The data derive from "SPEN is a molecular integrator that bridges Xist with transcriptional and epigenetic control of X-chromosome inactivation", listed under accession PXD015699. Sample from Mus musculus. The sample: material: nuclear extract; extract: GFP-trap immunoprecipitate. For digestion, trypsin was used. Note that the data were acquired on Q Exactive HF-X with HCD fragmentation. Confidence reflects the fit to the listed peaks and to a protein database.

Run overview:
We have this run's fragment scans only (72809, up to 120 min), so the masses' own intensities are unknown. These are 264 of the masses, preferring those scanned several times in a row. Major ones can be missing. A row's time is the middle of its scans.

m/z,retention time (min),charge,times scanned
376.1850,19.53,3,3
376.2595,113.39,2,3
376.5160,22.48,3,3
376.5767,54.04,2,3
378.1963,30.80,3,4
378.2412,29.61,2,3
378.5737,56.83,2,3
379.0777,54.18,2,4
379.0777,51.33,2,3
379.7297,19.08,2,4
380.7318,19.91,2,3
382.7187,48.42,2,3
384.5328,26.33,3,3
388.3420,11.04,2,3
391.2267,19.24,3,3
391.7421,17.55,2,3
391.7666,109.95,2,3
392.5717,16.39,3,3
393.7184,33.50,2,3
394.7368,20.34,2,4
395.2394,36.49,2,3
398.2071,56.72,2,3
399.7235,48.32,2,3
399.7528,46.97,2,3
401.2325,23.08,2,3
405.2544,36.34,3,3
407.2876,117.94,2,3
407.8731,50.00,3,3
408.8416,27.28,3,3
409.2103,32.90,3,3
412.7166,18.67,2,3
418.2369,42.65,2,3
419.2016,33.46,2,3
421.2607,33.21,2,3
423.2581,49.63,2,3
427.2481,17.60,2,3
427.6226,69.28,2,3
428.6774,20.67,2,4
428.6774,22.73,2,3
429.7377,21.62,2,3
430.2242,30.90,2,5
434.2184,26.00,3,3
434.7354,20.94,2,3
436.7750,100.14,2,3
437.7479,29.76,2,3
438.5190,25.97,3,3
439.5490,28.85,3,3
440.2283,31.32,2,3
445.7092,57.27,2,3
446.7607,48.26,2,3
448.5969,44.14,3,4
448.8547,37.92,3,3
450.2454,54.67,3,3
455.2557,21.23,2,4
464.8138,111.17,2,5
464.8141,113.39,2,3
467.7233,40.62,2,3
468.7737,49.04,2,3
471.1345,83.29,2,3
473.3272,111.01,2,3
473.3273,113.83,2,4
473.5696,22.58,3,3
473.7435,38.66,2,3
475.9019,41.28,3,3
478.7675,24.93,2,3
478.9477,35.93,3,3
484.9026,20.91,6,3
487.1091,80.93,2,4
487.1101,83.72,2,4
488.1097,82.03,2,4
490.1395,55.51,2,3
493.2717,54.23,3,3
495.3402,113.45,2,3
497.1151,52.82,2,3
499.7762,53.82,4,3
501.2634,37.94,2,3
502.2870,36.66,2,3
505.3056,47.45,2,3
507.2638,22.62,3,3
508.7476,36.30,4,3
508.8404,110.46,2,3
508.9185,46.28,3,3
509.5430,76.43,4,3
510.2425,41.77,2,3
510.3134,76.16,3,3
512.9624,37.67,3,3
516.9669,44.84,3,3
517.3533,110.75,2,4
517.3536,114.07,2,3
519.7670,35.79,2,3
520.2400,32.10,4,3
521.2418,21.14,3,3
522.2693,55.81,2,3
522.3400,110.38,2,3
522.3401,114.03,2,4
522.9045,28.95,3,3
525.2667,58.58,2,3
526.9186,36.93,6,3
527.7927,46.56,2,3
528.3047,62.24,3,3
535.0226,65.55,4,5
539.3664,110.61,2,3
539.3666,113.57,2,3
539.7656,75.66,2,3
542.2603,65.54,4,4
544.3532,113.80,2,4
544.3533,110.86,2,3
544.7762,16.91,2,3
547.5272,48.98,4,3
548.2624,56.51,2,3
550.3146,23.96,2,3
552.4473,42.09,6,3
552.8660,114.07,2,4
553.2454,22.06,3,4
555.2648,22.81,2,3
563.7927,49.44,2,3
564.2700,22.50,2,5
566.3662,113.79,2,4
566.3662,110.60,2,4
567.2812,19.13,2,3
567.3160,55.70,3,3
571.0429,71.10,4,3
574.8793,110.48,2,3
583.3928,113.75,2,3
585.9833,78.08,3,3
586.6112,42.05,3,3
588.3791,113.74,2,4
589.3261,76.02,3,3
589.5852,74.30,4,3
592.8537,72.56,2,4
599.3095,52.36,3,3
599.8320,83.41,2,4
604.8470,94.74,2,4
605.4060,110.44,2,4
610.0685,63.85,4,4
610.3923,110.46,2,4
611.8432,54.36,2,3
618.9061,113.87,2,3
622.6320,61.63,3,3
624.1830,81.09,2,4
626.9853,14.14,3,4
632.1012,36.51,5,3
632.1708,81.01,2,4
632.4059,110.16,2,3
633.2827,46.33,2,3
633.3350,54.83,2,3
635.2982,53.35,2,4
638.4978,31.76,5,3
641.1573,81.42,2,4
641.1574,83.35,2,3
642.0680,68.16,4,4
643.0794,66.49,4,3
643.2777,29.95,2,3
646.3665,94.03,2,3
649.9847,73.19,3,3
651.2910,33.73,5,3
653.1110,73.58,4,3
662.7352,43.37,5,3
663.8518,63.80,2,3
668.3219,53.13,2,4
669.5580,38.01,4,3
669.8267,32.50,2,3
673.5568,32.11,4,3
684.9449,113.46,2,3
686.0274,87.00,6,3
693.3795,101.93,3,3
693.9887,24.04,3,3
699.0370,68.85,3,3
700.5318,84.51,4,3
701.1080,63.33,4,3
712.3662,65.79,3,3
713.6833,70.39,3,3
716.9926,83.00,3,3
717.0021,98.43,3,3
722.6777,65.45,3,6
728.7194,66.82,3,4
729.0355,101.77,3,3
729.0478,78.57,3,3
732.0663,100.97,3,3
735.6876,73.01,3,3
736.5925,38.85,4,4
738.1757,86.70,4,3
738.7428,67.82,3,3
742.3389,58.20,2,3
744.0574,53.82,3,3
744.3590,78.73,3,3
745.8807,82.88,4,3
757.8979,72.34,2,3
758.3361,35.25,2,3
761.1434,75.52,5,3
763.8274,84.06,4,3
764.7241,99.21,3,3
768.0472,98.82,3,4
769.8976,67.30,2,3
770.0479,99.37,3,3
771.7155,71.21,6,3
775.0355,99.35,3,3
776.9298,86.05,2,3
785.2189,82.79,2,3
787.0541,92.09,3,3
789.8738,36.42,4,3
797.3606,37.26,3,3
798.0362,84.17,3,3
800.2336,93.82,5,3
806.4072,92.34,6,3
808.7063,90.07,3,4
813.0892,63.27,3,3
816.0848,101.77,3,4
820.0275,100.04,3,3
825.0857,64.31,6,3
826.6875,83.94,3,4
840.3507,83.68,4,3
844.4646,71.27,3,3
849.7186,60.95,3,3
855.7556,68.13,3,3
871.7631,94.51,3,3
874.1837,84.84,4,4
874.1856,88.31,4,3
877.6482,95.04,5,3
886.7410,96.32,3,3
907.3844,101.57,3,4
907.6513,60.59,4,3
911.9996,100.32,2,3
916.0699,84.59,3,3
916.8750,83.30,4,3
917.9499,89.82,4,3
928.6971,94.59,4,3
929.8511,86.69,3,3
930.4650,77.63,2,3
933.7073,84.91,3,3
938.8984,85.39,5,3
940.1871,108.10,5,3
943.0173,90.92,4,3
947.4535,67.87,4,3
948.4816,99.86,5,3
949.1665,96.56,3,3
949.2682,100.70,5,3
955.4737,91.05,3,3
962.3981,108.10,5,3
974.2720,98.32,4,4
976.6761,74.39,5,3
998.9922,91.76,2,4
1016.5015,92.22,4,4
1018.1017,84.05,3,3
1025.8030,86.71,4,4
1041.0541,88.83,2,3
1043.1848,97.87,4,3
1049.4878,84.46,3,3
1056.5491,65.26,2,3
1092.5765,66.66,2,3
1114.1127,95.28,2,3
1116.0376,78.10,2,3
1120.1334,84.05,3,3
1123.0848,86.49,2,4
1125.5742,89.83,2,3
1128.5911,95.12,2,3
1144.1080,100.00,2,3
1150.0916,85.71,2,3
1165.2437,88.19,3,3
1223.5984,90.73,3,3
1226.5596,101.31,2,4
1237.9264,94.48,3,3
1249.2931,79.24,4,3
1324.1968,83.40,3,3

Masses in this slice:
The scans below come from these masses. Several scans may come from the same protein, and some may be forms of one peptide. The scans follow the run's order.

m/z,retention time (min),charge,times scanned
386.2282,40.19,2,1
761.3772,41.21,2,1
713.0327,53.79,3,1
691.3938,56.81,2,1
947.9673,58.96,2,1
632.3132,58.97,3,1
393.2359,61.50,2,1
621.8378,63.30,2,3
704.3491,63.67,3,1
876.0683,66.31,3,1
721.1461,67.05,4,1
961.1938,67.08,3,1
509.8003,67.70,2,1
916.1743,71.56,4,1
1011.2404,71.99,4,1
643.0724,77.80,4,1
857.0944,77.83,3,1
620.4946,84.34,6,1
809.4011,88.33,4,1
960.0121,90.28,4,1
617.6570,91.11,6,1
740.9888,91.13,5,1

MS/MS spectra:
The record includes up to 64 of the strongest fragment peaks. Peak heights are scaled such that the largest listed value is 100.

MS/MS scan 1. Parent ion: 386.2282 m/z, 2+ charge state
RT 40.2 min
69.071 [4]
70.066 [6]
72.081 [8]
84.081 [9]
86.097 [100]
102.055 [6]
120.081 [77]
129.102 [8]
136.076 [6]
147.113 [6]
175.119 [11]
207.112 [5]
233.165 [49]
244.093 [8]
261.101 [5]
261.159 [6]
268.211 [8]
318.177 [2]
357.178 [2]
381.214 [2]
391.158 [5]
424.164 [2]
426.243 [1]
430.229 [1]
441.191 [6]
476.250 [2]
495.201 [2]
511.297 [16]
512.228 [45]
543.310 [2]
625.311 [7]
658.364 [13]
Fragment matches: L/I immonium 86.10, F immonium 120.08, a2 233.17, y5 511.30, y6 658.36, y2 268.21, internal-GGE 244.09, b2 261.16, E immonium 102.06, internal-FGGE 391.16, internal-GGEI 357.18
Potential peptides:
1. IFGGEIK(+8), probability 55%
2. something else, probability 45%

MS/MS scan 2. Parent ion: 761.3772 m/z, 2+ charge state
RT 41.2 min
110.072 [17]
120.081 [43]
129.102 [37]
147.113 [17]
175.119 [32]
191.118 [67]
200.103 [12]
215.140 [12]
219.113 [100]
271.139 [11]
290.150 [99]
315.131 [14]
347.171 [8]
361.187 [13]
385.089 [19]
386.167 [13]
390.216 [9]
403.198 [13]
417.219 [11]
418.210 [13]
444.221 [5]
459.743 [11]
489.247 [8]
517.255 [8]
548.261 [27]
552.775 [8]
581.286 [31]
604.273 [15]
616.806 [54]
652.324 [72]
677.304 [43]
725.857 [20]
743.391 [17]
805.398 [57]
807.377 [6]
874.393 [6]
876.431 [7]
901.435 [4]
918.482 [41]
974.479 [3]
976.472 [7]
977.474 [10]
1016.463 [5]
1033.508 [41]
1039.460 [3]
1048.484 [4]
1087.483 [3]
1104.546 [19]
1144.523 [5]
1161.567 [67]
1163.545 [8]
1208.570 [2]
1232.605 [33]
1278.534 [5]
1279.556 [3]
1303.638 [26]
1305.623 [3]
Fragment matches: b2 219.11, b3 290.15, y12++ 652.32, a2 191.12, y10 1161.57, y6 805.40, y11++ 616.81, y5 677.30, F immonium 120.08, y8 1033.51, y7 918.48, y11 1232.61, y1 175.12, y10++ 581.29, y4 548.26, y12 1303.64, y13++ 725.86, y9 1104.55, b7 604.27, internal-AGAD 315.13, b4 361.19, b5 418.21, internal-AAG 200.10, y3 417.22, internal-AAGA 271.14, y7++ 459.74, a5 390.22, y9++ 552.78, y8++ 517.26, internal-FAAG 347.17, b6 489.25
Potential peptides:
1. AFAAGADIKEMQNR, probability 99%

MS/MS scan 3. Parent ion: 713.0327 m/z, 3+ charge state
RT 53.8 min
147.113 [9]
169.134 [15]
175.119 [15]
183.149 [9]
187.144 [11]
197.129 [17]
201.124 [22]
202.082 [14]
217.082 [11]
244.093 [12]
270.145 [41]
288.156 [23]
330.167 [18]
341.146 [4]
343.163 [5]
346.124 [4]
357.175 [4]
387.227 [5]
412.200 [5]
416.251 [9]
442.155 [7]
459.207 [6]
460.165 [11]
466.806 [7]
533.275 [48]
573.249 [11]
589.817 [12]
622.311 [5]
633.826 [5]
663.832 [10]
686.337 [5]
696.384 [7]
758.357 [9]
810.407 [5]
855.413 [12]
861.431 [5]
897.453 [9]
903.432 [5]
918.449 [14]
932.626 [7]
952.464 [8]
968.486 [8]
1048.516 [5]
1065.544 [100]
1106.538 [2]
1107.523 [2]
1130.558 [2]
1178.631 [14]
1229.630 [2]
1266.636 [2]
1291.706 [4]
Fragment matches: y10 1065.54, y10++ 533.28, b3-H2O 270.15, b3 288.16, internal-SL 201.12, internal-SEI 330.17, y1 175.12, internal-SN 202.08, y11 1178.63, internal-NE 244.09, y11++ 589.82, internal-ES 217.08, internal-NESE 460.17, y8 897.45, y9 968.49, y6 696.38, internal-ESEI 459.21, internal-VNE 343.16, y10-NH3 1048.52, b4 387.23, internal-ESE 346.12, y12 1291.71
Potential peptides:
1. SSLVNESEIIPASNGHEVVR, probability 99%

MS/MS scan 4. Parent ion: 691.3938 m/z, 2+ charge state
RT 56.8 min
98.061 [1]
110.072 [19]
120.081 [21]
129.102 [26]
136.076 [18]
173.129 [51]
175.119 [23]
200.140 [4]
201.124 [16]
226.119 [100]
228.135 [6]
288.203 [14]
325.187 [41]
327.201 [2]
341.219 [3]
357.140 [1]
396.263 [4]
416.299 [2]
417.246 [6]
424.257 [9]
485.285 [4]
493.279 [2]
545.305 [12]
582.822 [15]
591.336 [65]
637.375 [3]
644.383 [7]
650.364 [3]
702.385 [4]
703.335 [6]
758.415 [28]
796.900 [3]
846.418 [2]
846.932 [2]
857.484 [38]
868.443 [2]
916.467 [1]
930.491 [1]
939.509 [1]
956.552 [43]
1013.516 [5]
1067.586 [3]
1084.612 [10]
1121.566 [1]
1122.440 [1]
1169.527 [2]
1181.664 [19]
Fragment matches: internal-PQ 226.12, y10++ 591.34, a2 173.13, y8 956.55, internal-VPQ 325.19, y7 857.48, y6 758.42, y1 175.12, y10 1181.66, b2 201.12, y10-NH3++ 582.82, y2 288.20, y4 545.31, y9 1084.61, internal-VPQV 424.26, internal-QV 228.14, y3 417.25, internal-QV-CO 200.14, y9-NH3 1067.59, internal-QVV 327.20
Potential peptides:
1. TVPQVVNVQELR, probability 99%

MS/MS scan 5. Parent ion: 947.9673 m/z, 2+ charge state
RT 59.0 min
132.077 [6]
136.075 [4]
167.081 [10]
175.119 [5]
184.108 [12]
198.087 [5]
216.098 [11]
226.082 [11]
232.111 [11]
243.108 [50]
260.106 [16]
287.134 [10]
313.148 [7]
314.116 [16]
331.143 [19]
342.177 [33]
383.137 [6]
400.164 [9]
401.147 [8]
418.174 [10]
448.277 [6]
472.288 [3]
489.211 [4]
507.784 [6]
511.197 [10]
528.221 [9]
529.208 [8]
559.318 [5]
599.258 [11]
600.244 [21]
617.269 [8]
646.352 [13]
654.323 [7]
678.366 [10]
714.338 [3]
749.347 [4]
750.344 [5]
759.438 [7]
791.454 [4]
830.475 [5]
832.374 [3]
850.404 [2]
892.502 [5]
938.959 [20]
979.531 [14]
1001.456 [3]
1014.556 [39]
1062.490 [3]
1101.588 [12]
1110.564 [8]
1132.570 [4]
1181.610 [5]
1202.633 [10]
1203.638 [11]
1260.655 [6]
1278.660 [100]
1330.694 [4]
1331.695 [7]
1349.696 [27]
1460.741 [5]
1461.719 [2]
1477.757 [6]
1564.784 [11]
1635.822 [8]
Fragment matches: y12 1278.66, y13 1349.70, b6-NH3 600.24, precursor-H2O++ 938.96, b3 331.14, b2 260.11, b3-NH3 314.12, y9 979.53, y15 1564.78, b6-H2O 599.26, a2 232.11, internal-SQ 216.10, internal-ASQ 287.13, y6 678.37, b4 418.17, b5-H2O 528.22, b4-H2O 400.16, b4-NH3 401.15, y10 1110.56, y16 1635.82, b6 617.27, b5-NH3 529.21, y13-H2O 1331.70, y14 1477.76, y4 448.28, y12-H2O 1260.66, internal-SQ-H2O 198.09, y11 1181.61, y8 892.50, y14-NH3 1460.74, y7 791.45
Potential peptides:
1. QMASQAPAMSTLTESTLK, probability 99%

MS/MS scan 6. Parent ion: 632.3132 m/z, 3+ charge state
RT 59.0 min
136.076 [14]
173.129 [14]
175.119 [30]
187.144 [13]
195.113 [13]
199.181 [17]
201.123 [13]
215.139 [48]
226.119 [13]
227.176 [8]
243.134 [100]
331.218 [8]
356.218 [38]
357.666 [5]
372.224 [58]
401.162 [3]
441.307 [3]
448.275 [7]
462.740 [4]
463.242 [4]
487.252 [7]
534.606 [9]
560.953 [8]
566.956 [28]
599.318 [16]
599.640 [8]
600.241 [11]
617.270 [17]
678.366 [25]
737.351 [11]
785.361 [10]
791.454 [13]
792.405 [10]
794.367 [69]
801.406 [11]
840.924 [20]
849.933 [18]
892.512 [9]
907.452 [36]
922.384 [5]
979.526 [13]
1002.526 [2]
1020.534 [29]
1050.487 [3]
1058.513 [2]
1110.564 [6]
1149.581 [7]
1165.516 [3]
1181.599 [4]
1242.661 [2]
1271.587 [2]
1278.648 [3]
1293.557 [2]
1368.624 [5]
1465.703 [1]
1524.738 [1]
Same neutral mass as scan 5, in a different charge state and at about the same time. Shared peaks include scan 5's y4, y6, y7, y8, y9, y10, y11 and y12.
Fragment matches: y6 678.37, b6 617.27, y9 979.53, y7 791.45, b6-NH3 600.24, b8 785.36, y8 892.51, y4 448.28, y10 1110.56, y11 1181.60, y12 1278.65
Potential peptides:
1. QMASQAPAMSTLTESTLK, probability 90%
Probably co-isolated: IELLGSYDPQK [z=2] - b2 243.13, b3 356.22, y3 372.22, y4 487.25, y7 794.37, y8 907.45, y9 1020.53, y10 1149.58

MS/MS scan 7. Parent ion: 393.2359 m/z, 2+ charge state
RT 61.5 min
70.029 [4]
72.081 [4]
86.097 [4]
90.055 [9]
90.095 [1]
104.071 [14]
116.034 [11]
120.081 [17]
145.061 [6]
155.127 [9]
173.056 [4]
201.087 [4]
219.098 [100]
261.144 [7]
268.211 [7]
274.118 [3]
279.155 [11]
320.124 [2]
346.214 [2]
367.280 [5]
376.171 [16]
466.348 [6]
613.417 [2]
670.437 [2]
Fragment matches: F immonium 120.08, y1 155.13, a2 145.06, L/I immonium 86.10, b2 173.06, V immonium 72.08, y6 670.44, y5 613.42
Potential peptides:
1. DGVVLFK(+8), probability 55%
2. something else, probability 45%

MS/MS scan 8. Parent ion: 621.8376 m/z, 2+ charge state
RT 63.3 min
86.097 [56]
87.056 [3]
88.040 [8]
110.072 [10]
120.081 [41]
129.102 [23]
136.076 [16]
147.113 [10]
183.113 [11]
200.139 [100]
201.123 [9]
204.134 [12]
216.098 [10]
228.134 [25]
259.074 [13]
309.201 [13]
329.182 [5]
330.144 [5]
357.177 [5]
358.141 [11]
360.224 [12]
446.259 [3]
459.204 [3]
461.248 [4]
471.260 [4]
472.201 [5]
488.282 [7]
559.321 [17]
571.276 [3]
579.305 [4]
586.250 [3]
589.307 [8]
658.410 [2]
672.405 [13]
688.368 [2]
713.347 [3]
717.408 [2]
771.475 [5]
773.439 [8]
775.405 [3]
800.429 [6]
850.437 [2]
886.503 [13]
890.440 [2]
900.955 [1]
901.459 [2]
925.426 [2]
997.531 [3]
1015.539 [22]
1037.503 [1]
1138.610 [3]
Fragment matches: a2 200.14, L/I immonium 86.10, b2 228.13, y1-H2O 129.10, y10 1015.54, y6 559.32, y9 886.50, y7 672.41, y4 360.22, y2 204.13, y1 147.11, D immonium 88.04, y5 488.28, b4 472.20, b3 357.18, y8 771.48, a3 329.18, y5-NH3 471.26, y10-H2O 997.53, b5 571.28, a1 87.06
Potential peptides:
1. NIEDVIAQGVGK, probability 99%
Probably co-isolated: NGVQAMVEFDSVQSAQR [z=3] - y4 461.25, y5 589.31, y7 775.41, y9 1037.50

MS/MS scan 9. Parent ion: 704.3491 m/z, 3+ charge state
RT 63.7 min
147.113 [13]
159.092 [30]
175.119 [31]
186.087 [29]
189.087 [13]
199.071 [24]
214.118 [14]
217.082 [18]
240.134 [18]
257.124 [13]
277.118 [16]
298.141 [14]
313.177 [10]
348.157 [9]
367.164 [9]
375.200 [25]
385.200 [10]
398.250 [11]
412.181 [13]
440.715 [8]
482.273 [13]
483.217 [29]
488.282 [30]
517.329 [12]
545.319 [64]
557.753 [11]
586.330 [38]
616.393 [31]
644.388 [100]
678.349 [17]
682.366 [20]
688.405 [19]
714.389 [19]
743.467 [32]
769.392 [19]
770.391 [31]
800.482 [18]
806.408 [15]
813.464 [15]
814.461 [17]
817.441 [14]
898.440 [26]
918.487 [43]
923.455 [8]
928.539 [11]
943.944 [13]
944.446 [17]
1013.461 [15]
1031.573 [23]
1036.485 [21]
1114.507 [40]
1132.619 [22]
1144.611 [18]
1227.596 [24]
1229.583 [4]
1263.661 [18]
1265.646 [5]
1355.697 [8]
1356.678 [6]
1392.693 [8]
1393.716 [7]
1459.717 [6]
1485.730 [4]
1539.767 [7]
Fragment matches: y8 918.49, y13++ 770.39, b5-H2O 483.22, y16++ 898.44, b2-H2O 199.07, y9 1031.57, y10 1132.62, y6 688.41, b2 217.08, y11 1263.66, y7 817.44, b3-H2O 298.14, b4-H2O 412.18, internal-NAA 257.12, y1 147.11, a2 189.09, y4 517.33, internal-AFE 348.16, y12 1392.69, y13 1539.77
Potential peptides:
1. ESVNAAFEMTLTEGNKLEK, probability 99%

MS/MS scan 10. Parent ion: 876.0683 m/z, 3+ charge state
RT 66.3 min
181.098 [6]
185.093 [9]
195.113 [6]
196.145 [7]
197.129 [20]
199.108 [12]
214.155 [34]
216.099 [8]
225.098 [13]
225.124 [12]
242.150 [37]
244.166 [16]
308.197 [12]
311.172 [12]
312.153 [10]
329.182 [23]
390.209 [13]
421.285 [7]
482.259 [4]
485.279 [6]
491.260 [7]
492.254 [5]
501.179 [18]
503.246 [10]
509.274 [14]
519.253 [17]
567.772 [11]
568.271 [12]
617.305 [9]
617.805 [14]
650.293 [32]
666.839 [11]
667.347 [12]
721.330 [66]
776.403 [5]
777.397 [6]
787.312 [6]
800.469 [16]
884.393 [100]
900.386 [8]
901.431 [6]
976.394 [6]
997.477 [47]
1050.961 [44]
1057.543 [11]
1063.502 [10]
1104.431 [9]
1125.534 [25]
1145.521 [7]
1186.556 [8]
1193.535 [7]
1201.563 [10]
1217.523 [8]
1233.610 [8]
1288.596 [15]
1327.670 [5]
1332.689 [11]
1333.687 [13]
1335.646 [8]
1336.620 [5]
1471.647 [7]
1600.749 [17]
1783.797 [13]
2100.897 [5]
Fragment matches: nothing assigned
Potential peptides: none found

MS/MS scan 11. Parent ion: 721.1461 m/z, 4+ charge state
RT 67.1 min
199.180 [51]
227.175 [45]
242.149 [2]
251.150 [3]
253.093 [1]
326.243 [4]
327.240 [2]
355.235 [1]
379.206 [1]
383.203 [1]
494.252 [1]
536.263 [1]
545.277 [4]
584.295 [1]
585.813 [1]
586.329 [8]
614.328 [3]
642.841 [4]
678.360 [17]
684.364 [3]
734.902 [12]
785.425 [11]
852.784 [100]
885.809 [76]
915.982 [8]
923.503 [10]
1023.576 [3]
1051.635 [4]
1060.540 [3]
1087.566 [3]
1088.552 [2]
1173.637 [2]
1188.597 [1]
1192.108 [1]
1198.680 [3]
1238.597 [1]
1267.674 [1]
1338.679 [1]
Fragment matches: y21+++ 852.78, y22+++ 885.81, a2 199.18, b2 227.18, y11++ 678.36, y12++ 734.90, y13++ 785.43, y23+++ 923.50, y15++ 915.98, b3 326.24, y10++ 642.84, y4 545.28, b10 1198.68, y18++ 1087.57, y11-NH3 1338.68, internal-PER 383.20
Potential peptides:
1. LIVPERETLFNTLANNREIINQQR, probability 99%

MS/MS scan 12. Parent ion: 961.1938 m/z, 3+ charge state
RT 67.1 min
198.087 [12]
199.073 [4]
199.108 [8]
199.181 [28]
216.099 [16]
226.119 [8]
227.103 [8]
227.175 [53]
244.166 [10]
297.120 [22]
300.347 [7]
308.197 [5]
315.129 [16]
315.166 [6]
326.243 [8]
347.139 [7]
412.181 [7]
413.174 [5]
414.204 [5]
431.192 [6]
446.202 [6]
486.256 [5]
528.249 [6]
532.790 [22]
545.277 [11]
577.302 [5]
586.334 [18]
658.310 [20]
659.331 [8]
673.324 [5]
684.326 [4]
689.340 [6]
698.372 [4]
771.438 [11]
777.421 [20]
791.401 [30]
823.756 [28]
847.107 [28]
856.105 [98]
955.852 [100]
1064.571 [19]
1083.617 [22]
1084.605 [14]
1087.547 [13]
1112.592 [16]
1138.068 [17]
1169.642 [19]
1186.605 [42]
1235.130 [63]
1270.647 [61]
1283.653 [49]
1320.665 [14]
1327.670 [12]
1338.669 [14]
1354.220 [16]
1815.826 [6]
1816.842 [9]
The same neutral mass as scan 11, in a different charge state and at about the same time. Shared peaks include that scan's b2, b3, y4 and y18++.
Fragment matches: b2 227.18, a2 199.18, b23++ 1354.22, b19++ 1112.59, y11-NH3 1338.67, y18++ 1087.55, y4 545.28, y6 771.44, b3 326.24, y4-NH3 528.25, y9-NH3++ 577.30, y3-NH3 414.20, b12-H2O++ 698.37
Potential peptides:
1. LIVPERETLFNTLANNREIINQQR, probability 90%

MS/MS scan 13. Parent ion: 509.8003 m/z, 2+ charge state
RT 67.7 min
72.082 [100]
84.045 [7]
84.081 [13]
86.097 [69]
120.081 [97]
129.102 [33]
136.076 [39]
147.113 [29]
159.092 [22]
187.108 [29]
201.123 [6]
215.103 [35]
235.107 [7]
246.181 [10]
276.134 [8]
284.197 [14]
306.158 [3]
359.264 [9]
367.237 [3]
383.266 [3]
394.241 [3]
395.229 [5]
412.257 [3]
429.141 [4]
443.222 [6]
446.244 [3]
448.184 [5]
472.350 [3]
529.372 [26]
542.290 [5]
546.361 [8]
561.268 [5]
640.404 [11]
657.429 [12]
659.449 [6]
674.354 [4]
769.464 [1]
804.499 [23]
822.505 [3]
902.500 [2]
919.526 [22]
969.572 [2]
Fragment matches: V immonium 72.08, F immonium 120.08, L/I immonium 86.10, b2 215.10, y1-H2O 129.10, y1 147.11, a2 187.11, y5 529.37, y7 804.50, y8 919.53, internal-GLL 284.20, K-NH3 immonium 84.08, y6 657.43, y6-NH3 640.40, y2 246.18, y3 359.26, internal-FQ 276.13, Q-NH3 immonium 84.05, internal-DFQG 448.18, y7-NH3++ 394.24, internal-QGLL 412.26, internal-GLLV 383.27, y4 472.35, internal-FQGL 446.24, y8-NH3 902.50
Potential peptides:
1. VDFQGLLVK, probability 99%

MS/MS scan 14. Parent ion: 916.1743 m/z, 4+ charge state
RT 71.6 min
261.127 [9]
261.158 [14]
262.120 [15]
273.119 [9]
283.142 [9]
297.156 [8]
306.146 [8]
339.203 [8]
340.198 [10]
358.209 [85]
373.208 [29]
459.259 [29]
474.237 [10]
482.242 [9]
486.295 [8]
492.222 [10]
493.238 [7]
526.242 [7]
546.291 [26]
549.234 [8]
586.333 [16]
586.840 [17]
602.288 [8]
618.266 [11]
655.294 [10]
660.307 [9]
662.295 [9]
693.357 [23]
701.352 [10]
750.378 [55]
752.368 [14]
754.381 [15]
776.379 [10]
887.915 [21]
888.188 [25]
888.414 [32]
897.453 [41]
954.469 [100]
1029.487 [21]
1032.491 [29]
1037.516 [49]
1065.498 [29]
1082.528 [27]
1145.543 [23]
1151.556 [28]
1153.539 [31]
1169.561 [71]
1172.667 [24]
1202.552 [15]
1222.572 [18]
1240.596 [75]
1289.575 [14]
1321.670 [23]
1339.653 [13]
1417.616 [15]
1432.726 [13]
Fragment matches: y9 954.47, y3 358.21, y12 1240.60, y11 1169.56, y7 750.38, y8 897.45, y32+++ 1032.49, y4 459.26, y10-NH3 1065.50, y11-H2O 1151.56, y10 1082.53, y5 546.29, y6 693.36, y13-H2O 1321.67, b26-H2O++ 1202.55, internal-FGG 262.12, y2 261.16, y13 1339.65, b5-H2O 492.22, internal-PAGTF 474.24, y3-H2O 340.20, internal-SQG 273.12, b3 306.15
Potential peptides:
1. TFGGFGSSSFGEQKPAGTFSSGGGSVASQGFGFSTPNK, probability 90%

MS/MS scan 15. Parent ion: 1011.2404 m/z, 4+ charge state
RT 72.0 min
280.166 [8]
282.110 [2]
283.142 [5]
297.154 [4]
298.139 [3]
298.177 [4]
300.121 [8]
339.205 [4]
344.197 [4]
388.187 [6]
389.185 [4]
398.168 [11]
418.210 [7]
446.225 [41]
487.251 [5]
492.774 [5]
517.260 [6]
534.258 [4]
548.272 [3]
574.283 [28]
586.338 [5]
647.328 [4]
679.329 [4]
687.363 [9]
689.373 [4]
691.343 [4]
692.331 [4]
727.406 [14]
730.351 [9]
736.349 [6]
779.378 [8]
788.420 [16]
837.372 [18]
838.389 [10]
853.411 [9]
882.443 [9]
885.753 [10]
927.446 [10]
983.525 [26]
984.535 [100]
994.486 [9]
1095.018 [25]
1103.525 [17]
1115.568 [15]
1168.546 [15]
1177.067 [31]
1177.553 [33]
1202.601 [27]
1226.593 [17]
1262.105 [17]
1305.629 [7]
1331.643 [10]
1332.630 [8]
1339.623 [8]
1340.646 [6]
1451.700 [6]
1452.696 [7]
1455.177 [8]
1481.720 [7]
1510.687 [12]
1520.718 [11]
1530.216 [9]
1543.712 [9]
Fragment matches: y10 984.54, y4 446.23, b22++ 1177.07, y6 574.28, y12 1202.60, b21-NH3++ 1095.02, b23++ 1226.59, b24++ 1262.11, b21++ 1103.53, y8 788.42, y11 1115.57, b22-NH3++ 1168.55, b29-H2O++ 1520.72, y13 1331.64, b15++ 853.41, y7 687.36, internal-PDS 300.12, internal-PVT-H2O 280.17, b28-H2O++ 1455.18, b25++ 1305.63, y5 517.26, y10++ 492.77, internal-LGAP 339.21, internal-PVT 298.18, internal-PDS-H2O 282.11
Potential peptides:
1. KEPVLVQTTDSS(ph)PSRPASSASFVASTESMPVTLGAPDSK, probability 55%
2. KEPVLVQTTDS(ph)SPSRPASSASFVASTESMPVTLGAPDSK, probability 15%
3. KEPVLVQTTDSSPS(ph)RPASSASFVASTESMPVTLGAPDSK, probability 5%
4. something else, probability 25%
Too few site-determining ions to place the modification firmly.

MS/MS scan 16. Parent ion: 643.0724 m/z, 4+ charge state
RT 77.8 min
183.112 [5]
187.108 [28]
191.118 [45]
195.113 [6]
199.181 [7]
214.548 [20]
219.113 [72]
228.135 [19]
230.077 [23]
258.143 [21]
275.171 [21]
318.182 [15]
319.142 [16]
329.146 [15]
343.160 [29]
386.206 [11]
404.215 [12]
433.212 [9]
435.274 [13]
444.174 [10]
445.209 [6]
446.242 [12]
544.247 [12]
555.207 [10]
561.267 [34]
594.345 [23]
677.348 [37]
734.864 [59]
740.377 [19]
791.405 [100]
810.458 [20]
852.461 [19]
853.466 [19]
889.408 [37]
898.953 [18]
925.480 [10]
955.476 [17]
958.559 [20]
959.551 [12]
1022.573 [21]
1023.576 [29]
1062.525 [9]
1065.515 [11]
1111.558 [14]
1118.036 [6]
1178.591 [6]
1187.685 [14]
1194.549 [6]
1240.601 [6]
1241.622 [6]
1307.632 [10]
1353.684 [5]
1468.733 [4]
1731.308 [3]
Fragment matches: y12++ 791.41, b2 219.11, y11++ 734.86, a2 191.12, y10++ 677.35, b8 889.41, b5 561.27, internal-VQD 343.16, internal-ND 230.08, y2-NH3 258.14, y2 275.17, y6 810.46, internal-VQ 228.14, y15++ 955.48, internal-DVN 329.15, b3 318.18, y8 1111.56, b5-NH3 544.25, y3 404.22, b4 446.24, y3-H2O 386.21, internal-DVND 444.17, y7 925.48, y17++ 1062.53, y18-NH3++ 1118.04, y9 1240.60, y10 1353.68, y11 1468.73
Potential peptides:
1. FAVQDVNDVLDLEWDRHLEQK, probability 99%

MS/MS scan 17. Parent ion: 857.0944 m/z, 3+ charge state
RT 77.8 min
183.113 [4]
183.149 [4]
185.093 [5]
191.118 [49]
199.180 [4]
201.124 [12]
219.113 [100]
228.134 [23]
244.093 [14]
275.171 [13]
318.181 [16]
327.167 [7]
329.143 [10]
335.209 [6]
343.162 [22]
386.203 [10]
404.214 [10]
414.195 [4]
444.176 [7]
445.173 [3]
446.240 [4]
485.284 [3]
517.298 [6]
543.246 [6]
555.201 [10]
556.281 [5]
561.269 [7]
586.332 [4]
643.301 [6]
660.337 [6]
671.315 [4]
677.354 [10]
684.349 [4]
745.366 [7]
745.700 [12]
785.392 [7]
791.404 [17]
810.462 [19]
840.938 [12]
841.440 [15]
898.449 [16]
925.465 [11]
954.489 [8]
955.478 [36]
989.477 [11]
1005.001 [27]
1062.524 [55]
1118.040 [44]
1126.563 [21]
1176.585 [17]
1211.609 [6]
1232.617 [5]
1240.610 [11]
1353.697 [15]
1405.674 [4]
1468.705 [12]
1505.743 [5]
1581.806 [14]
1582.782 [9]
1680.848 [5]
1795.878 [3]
Same neutral mass as scan 16, at another charge and at about the same time. Shared peaks include scan 16's y6, y9, y10, y10++, y11, y12++, y15++ and y17++.
Fragment matches: b2 219.11, y17++ 1062.52, a2 191.12, y18-NH3++ 1118.04, y15++ 955.48, y16++ 1005.00, internal-VQ 228.13, internal-VQD 343.16, y18++ 1126.56, y6 810.46, y12++ 791.40, b3 318.18, y14++ 898.45, y10 1353.70, y13++ isotope 841.44, internal-QD 244.09, y12 1581.81, y2 275.17, y13++ 840.94, y11 1468.71, y9 1240.61, y3 404.21, y3-H2O 386.20, y10++ 677.35, internal-DVN 329.14, internal-DVND 444.18, b5 561.27, b5-H2O 543.25, y20++ 1211.61, b6 660.34, y4 517.30, b6-NH3 643.30, y13 1680.85, y8++ 556.28, b4 446.24, internal-AVQD 414.20, y14 1795.88
Potential peptides:
1. FAVQDVNDVLDLEWDRHLEQK, probability 99%

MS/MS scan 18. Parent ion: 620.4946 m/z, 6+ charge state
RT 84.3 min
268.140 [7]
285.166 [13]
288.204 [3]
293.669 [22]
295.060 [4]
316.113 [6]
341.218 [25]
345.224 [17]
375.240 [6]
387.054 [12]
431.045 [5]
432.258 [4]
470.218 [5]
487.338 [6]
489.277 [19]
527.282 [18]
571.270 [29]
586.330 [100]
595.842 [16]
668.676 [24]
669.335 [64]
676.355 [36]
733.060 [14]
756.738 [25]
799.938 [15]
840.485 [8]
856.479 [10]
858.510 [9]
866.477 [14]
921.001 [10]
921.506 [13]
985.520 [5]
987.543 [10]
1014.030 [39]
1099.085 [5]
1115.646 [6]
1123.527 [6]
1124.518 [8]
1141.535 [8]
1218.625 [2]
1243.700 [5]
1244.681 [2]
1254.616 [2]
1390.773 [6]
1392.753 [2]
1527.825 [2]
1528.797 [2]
Fragment matches: b11++ 669.34, y17++ 1014.03, y17+++ 676.36, b9++ 571.27, internal-VLAG 341.22, y20+++ 756.74, y13++ 799.94, y19+++ 733.06, b2 285.17, y15++ isotope 921.51, y14++ 856.48, y15++ 921.00, y8 987.54, y7 858.51, b9 1141.54, y7-H2O 840.49, b9-NH3 1124.52, b2-NH3 268.14, y11 1390.77, internal-GEE 316.11, b9-H2O 1123.53, y4 487.34, y9 1115.65, y19++ 1099.09, y16++ 985.52, y10 1243.70, y12 1527.83
Potential peptides:
1. QRPQWKDSDPVLAGIGEEIAHFQKELEELKAR, probability 99%

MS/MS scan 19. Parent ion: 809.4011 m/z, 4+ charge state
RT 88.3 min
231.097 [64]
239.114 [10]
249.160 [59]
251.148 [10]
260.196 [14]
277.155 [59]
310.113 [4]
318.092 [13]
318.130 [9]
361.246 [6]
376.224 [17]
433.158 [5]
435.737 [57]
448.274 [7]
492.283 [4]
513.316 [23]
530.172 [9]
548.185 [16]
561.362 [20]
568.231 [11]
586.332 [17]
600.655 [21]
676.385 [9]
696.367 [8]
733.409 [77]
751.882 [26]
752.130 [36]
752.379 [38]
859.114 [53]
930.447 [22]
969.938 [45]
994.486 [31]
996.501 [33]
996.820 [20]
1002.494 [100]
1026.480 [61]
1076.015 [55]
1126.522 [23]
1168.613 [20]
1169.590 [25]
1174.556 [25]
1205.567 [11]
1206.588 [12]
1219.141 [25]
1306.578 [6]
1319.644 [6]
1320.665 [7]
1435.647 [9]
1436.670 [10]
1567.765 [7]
Fragment matches: y7 733.41, b2 231.10, y8++ 435.74, y26++++ 2nd isotope 752.38, y26++++ isotope 752.13, y26++++ 751.88, b20-NH3++ 1174.56, y21++ 1219.14, b19++ 1126.52, y16+++ 600.66, y20++ 1168.61, y5 561.36, b5 548.19, y2 260.20, internal-SDD 318.09, b12 1435.65, y6 676.39, b5-H2O 530.17, b3 318.13, y4 448.27, y3 361.25, b4 433.16, y9++ 492.28, internal-HGD 310.11
Potential peptides:
1. TESDDLHTFLFEIRETTESLHGDISTLK, probability 99%

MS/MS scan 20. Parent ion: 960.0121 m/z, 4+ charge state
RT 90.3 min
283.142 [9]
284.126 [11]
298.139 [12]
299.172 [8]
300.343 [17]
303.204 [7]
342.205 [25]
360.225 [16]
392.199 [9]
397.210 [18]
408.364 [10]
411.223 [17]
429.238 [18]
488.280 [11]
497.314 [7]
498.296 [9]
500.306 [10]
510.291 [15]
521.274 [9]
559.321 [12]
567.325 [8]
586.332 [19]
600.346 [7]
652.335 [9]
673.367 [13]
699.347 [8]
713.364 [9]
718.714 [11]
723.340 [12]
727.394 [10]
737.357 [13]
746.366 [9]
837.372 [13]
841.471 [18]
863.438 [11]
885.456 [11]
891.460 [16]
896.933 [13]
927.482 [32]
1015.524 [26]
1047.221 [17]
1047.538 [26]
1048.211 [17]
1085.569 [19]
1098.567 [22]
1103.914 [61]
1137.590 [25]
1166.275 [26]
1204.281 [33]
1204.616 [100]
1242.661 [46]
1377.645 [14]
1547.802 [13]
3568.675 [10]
Against scan 8, the neutral mass is about 2594.36 Da heavier. Shared peaks include scan 8's y4, y5, y6 and y10.
Fragment matches: y34+++ isotope 1204.62, y31+++ 1103.91, y12 1242.66, y34+++ 1204.28, b17++ 927.48, y10 1015.52, b3 342.21, b4 429.24, y29+++ 1047.22, b4-H2O 411.22, y4 360.23, b5-H2O 510.29, y6 559.32, y5 488.28, y3 303.20
Potential peptides:
1. ILDSVGIEADDDRLNKVISELNGKNIEDVIAQGVGK, probability 90%

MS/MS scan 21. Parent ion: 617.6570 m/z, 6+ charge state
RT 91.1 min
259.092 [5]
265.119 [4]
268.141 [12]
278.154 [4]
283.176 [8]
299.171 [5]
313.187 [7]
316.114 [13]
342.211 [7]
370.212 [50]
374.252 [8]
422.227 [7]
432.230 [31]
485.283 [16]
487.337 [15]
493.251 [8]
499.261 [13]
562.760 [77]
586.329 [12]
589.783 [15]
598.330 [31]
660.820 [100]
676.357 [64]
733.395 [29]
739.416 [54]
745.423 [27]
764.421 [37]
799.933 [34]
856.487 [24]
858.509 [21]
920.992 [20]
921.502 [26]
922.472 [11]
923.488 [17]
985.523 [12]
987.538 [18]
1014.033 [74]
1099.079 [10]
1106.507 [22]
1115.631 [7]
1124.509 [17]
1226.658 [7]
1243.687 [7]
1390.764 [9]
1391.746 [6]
Against scan 18, this peptide measures about 17.03 Da lighter. Shared peaks include that scan's y11, y13++, y14++, y15++, y16++, y17++, y17+++ and y19++. Shifted by that mass, divided by the ion's charge: scan 18's b2 to 268.14, b9 to 1124.51, b9++ to 562.76, b11++ to 660.82.
Fragment matches: b11++ 660.82, b9++ 562.76, y17++ 1014.03, y17+++ 676.36, y12++ 764.42, y13++ 799.93, y6 745.42, y15++ isotope 921.50, y14++ 856.49, b9-H2O 1106.51, y7 858.51, y15++ 920.99, y8 987.54, b9 1124.51, y4 487.34, internal-GEE 316.11, b2 268.14, y16++ 985.52, y19++ 1099.08, y11 1390.76, b4 493.25, y3 374.25, y9 1115.63, y10 1243.69, y10-NH3 1226.66, internal-AGIG 299.17, internal-EE 259.09
Potential peptides:
1. (pyro)-QRPQWKDSDPVLAGIGEEIAHFQKELEELKAR, probability 99%

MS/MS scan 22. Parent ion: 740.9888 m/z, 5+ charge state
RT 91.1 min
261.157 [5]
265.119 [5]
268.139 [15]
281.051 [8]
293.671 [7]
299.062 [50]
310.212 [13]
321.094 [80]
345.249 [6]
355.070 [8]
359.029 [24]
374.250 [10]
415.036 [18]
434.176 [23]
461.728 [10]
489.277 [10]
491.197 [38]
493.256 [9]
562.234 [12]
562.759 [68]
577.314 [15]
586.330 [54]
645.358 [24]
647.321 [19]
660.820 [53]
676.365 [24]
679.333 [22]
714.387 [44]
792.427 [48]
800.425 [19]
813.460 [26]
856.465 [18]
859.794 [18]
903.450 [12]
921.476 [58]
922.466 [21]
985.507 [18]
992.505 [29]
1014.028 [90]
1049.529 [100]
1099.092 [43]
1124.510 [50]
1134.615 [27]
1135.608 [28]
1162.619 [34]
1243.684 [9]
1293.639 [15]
The same neutral mass as scan 21, at another charge and at about the same time. Shared peaks include scan 21's b9++, b11++, y3, y10, y16++, y17++, y17+++ and y19++.
Fragment matches: y17++ 1014.03, b9++ 562.76, b11++ 660.82, b9 1124.51, y19++ 1099.09, y20++ 1134.62, y17+++ 676.37, b5 679.33, b7 922.47, y16++ 985.51, y23+++ 859.79, y14++ 856.47, b2 268.14, b23++ 1293.64, internal-PVL 310.21, y3 374.25, b7++ 461.73, b4 493.26, y10 1243.68
Potential peptides:
1. (pyro)-QRPQWKDSDPVLAGIGEEIAHFQKELEELKAR, probability 90%

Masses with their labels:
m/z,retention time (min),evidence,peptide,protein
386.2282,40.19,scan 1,IFGGEIK(+8) (uncertain),"P4hb, if the peptide is right"
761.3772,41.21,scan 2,AFAAGADIKEMQNR,Echs1
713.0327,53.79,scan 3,SSLVNESEIIPASNGHEVVR,Lef1
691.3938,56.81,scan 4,TVPQVVNVQELR,Nup214
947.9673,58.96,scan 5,QMASQAPAMSTLTESTLK,Nup214
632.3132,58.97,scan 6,QMASQAPAMSTLTESTLK,Nup214
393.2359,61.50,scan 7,DGVVLFK(+8) (uncertain),"P4hb, if the peptide is right"
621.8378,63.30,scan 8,NIEDVIAQGVGK,Rplp2
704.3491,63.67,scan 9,ESVNAAFEMTLTEGNKLEK,Echs1
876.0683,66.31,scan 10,unknown,-
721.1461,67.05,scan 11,LIVPERETLFNTLANNREIINQQR,Nup214
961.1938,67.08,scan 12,LIVPERETLFNTLANNREIINQQR,Nup214
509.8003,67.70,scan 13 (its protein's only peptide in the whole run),VDFQGLLVK,Cabin1 (rests on one peptide)
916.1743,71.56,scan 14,TFGGFGSSSFGEQKPAGTFSSGGGSVASQGFGFSTPNK,Nup214
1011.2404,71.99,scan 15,KEPVLVQTTDSS(ph)PSRPASSASFVASTESMPVTLGAPDSK (uncertain),"Nup214, if the peptide is right"
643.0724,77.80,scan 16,FAVQDVNDVLDLEWDRHLEQK,Nup214
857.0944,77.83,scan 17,FAVQDVNDVLDLEWDRHLEQK,Nup214
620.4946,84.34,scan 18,QRPQWKDSDPVLAGIGEEIAHFQKELEELKAR,Nup214
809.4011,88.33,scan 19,TESDDLHTFLFEIRETTESLHGDISTLK,Nup214
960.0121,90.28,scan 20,ILDSVGIEADDDRLNKVISELNGKNIEDVIAQGVGK,Rplp2
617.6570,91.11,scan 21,(pyro)-QRPQWKDSDPVLAGIGEEIAHFQKELEELKAR,Nup214
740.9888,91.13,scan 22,(pyro)-QRPQWKDSDPVLAGIGEEIAHFQKELEELKAR,Nup214

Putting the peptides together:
- Scans 2 and 9: 2 peptides of Enoyl-CoA hydratase, mitochondrial (Echs1, Q8BH95). These scans cover residues 93-106 and 242-260 of its 290 residues.
- Scans 4, 5, 6, 11, 12, 14, 16, 17, 18, 19, 21 and 22: 7 peptides of Nuclear pore complex protein Nup214 (Nup214, Q80U93). These scans cover residues 686-717, 736-763, 817-837, 843-866, 1106-1135 and 1924-1961 of its 2085 residues. Scan 15 may belong here too.
- Scans 8 and 20: 2 peptides of Large ribosomal subunit protein P2 (Rplp2, P99027). These scans cover residues 26-61 of its 115 residues.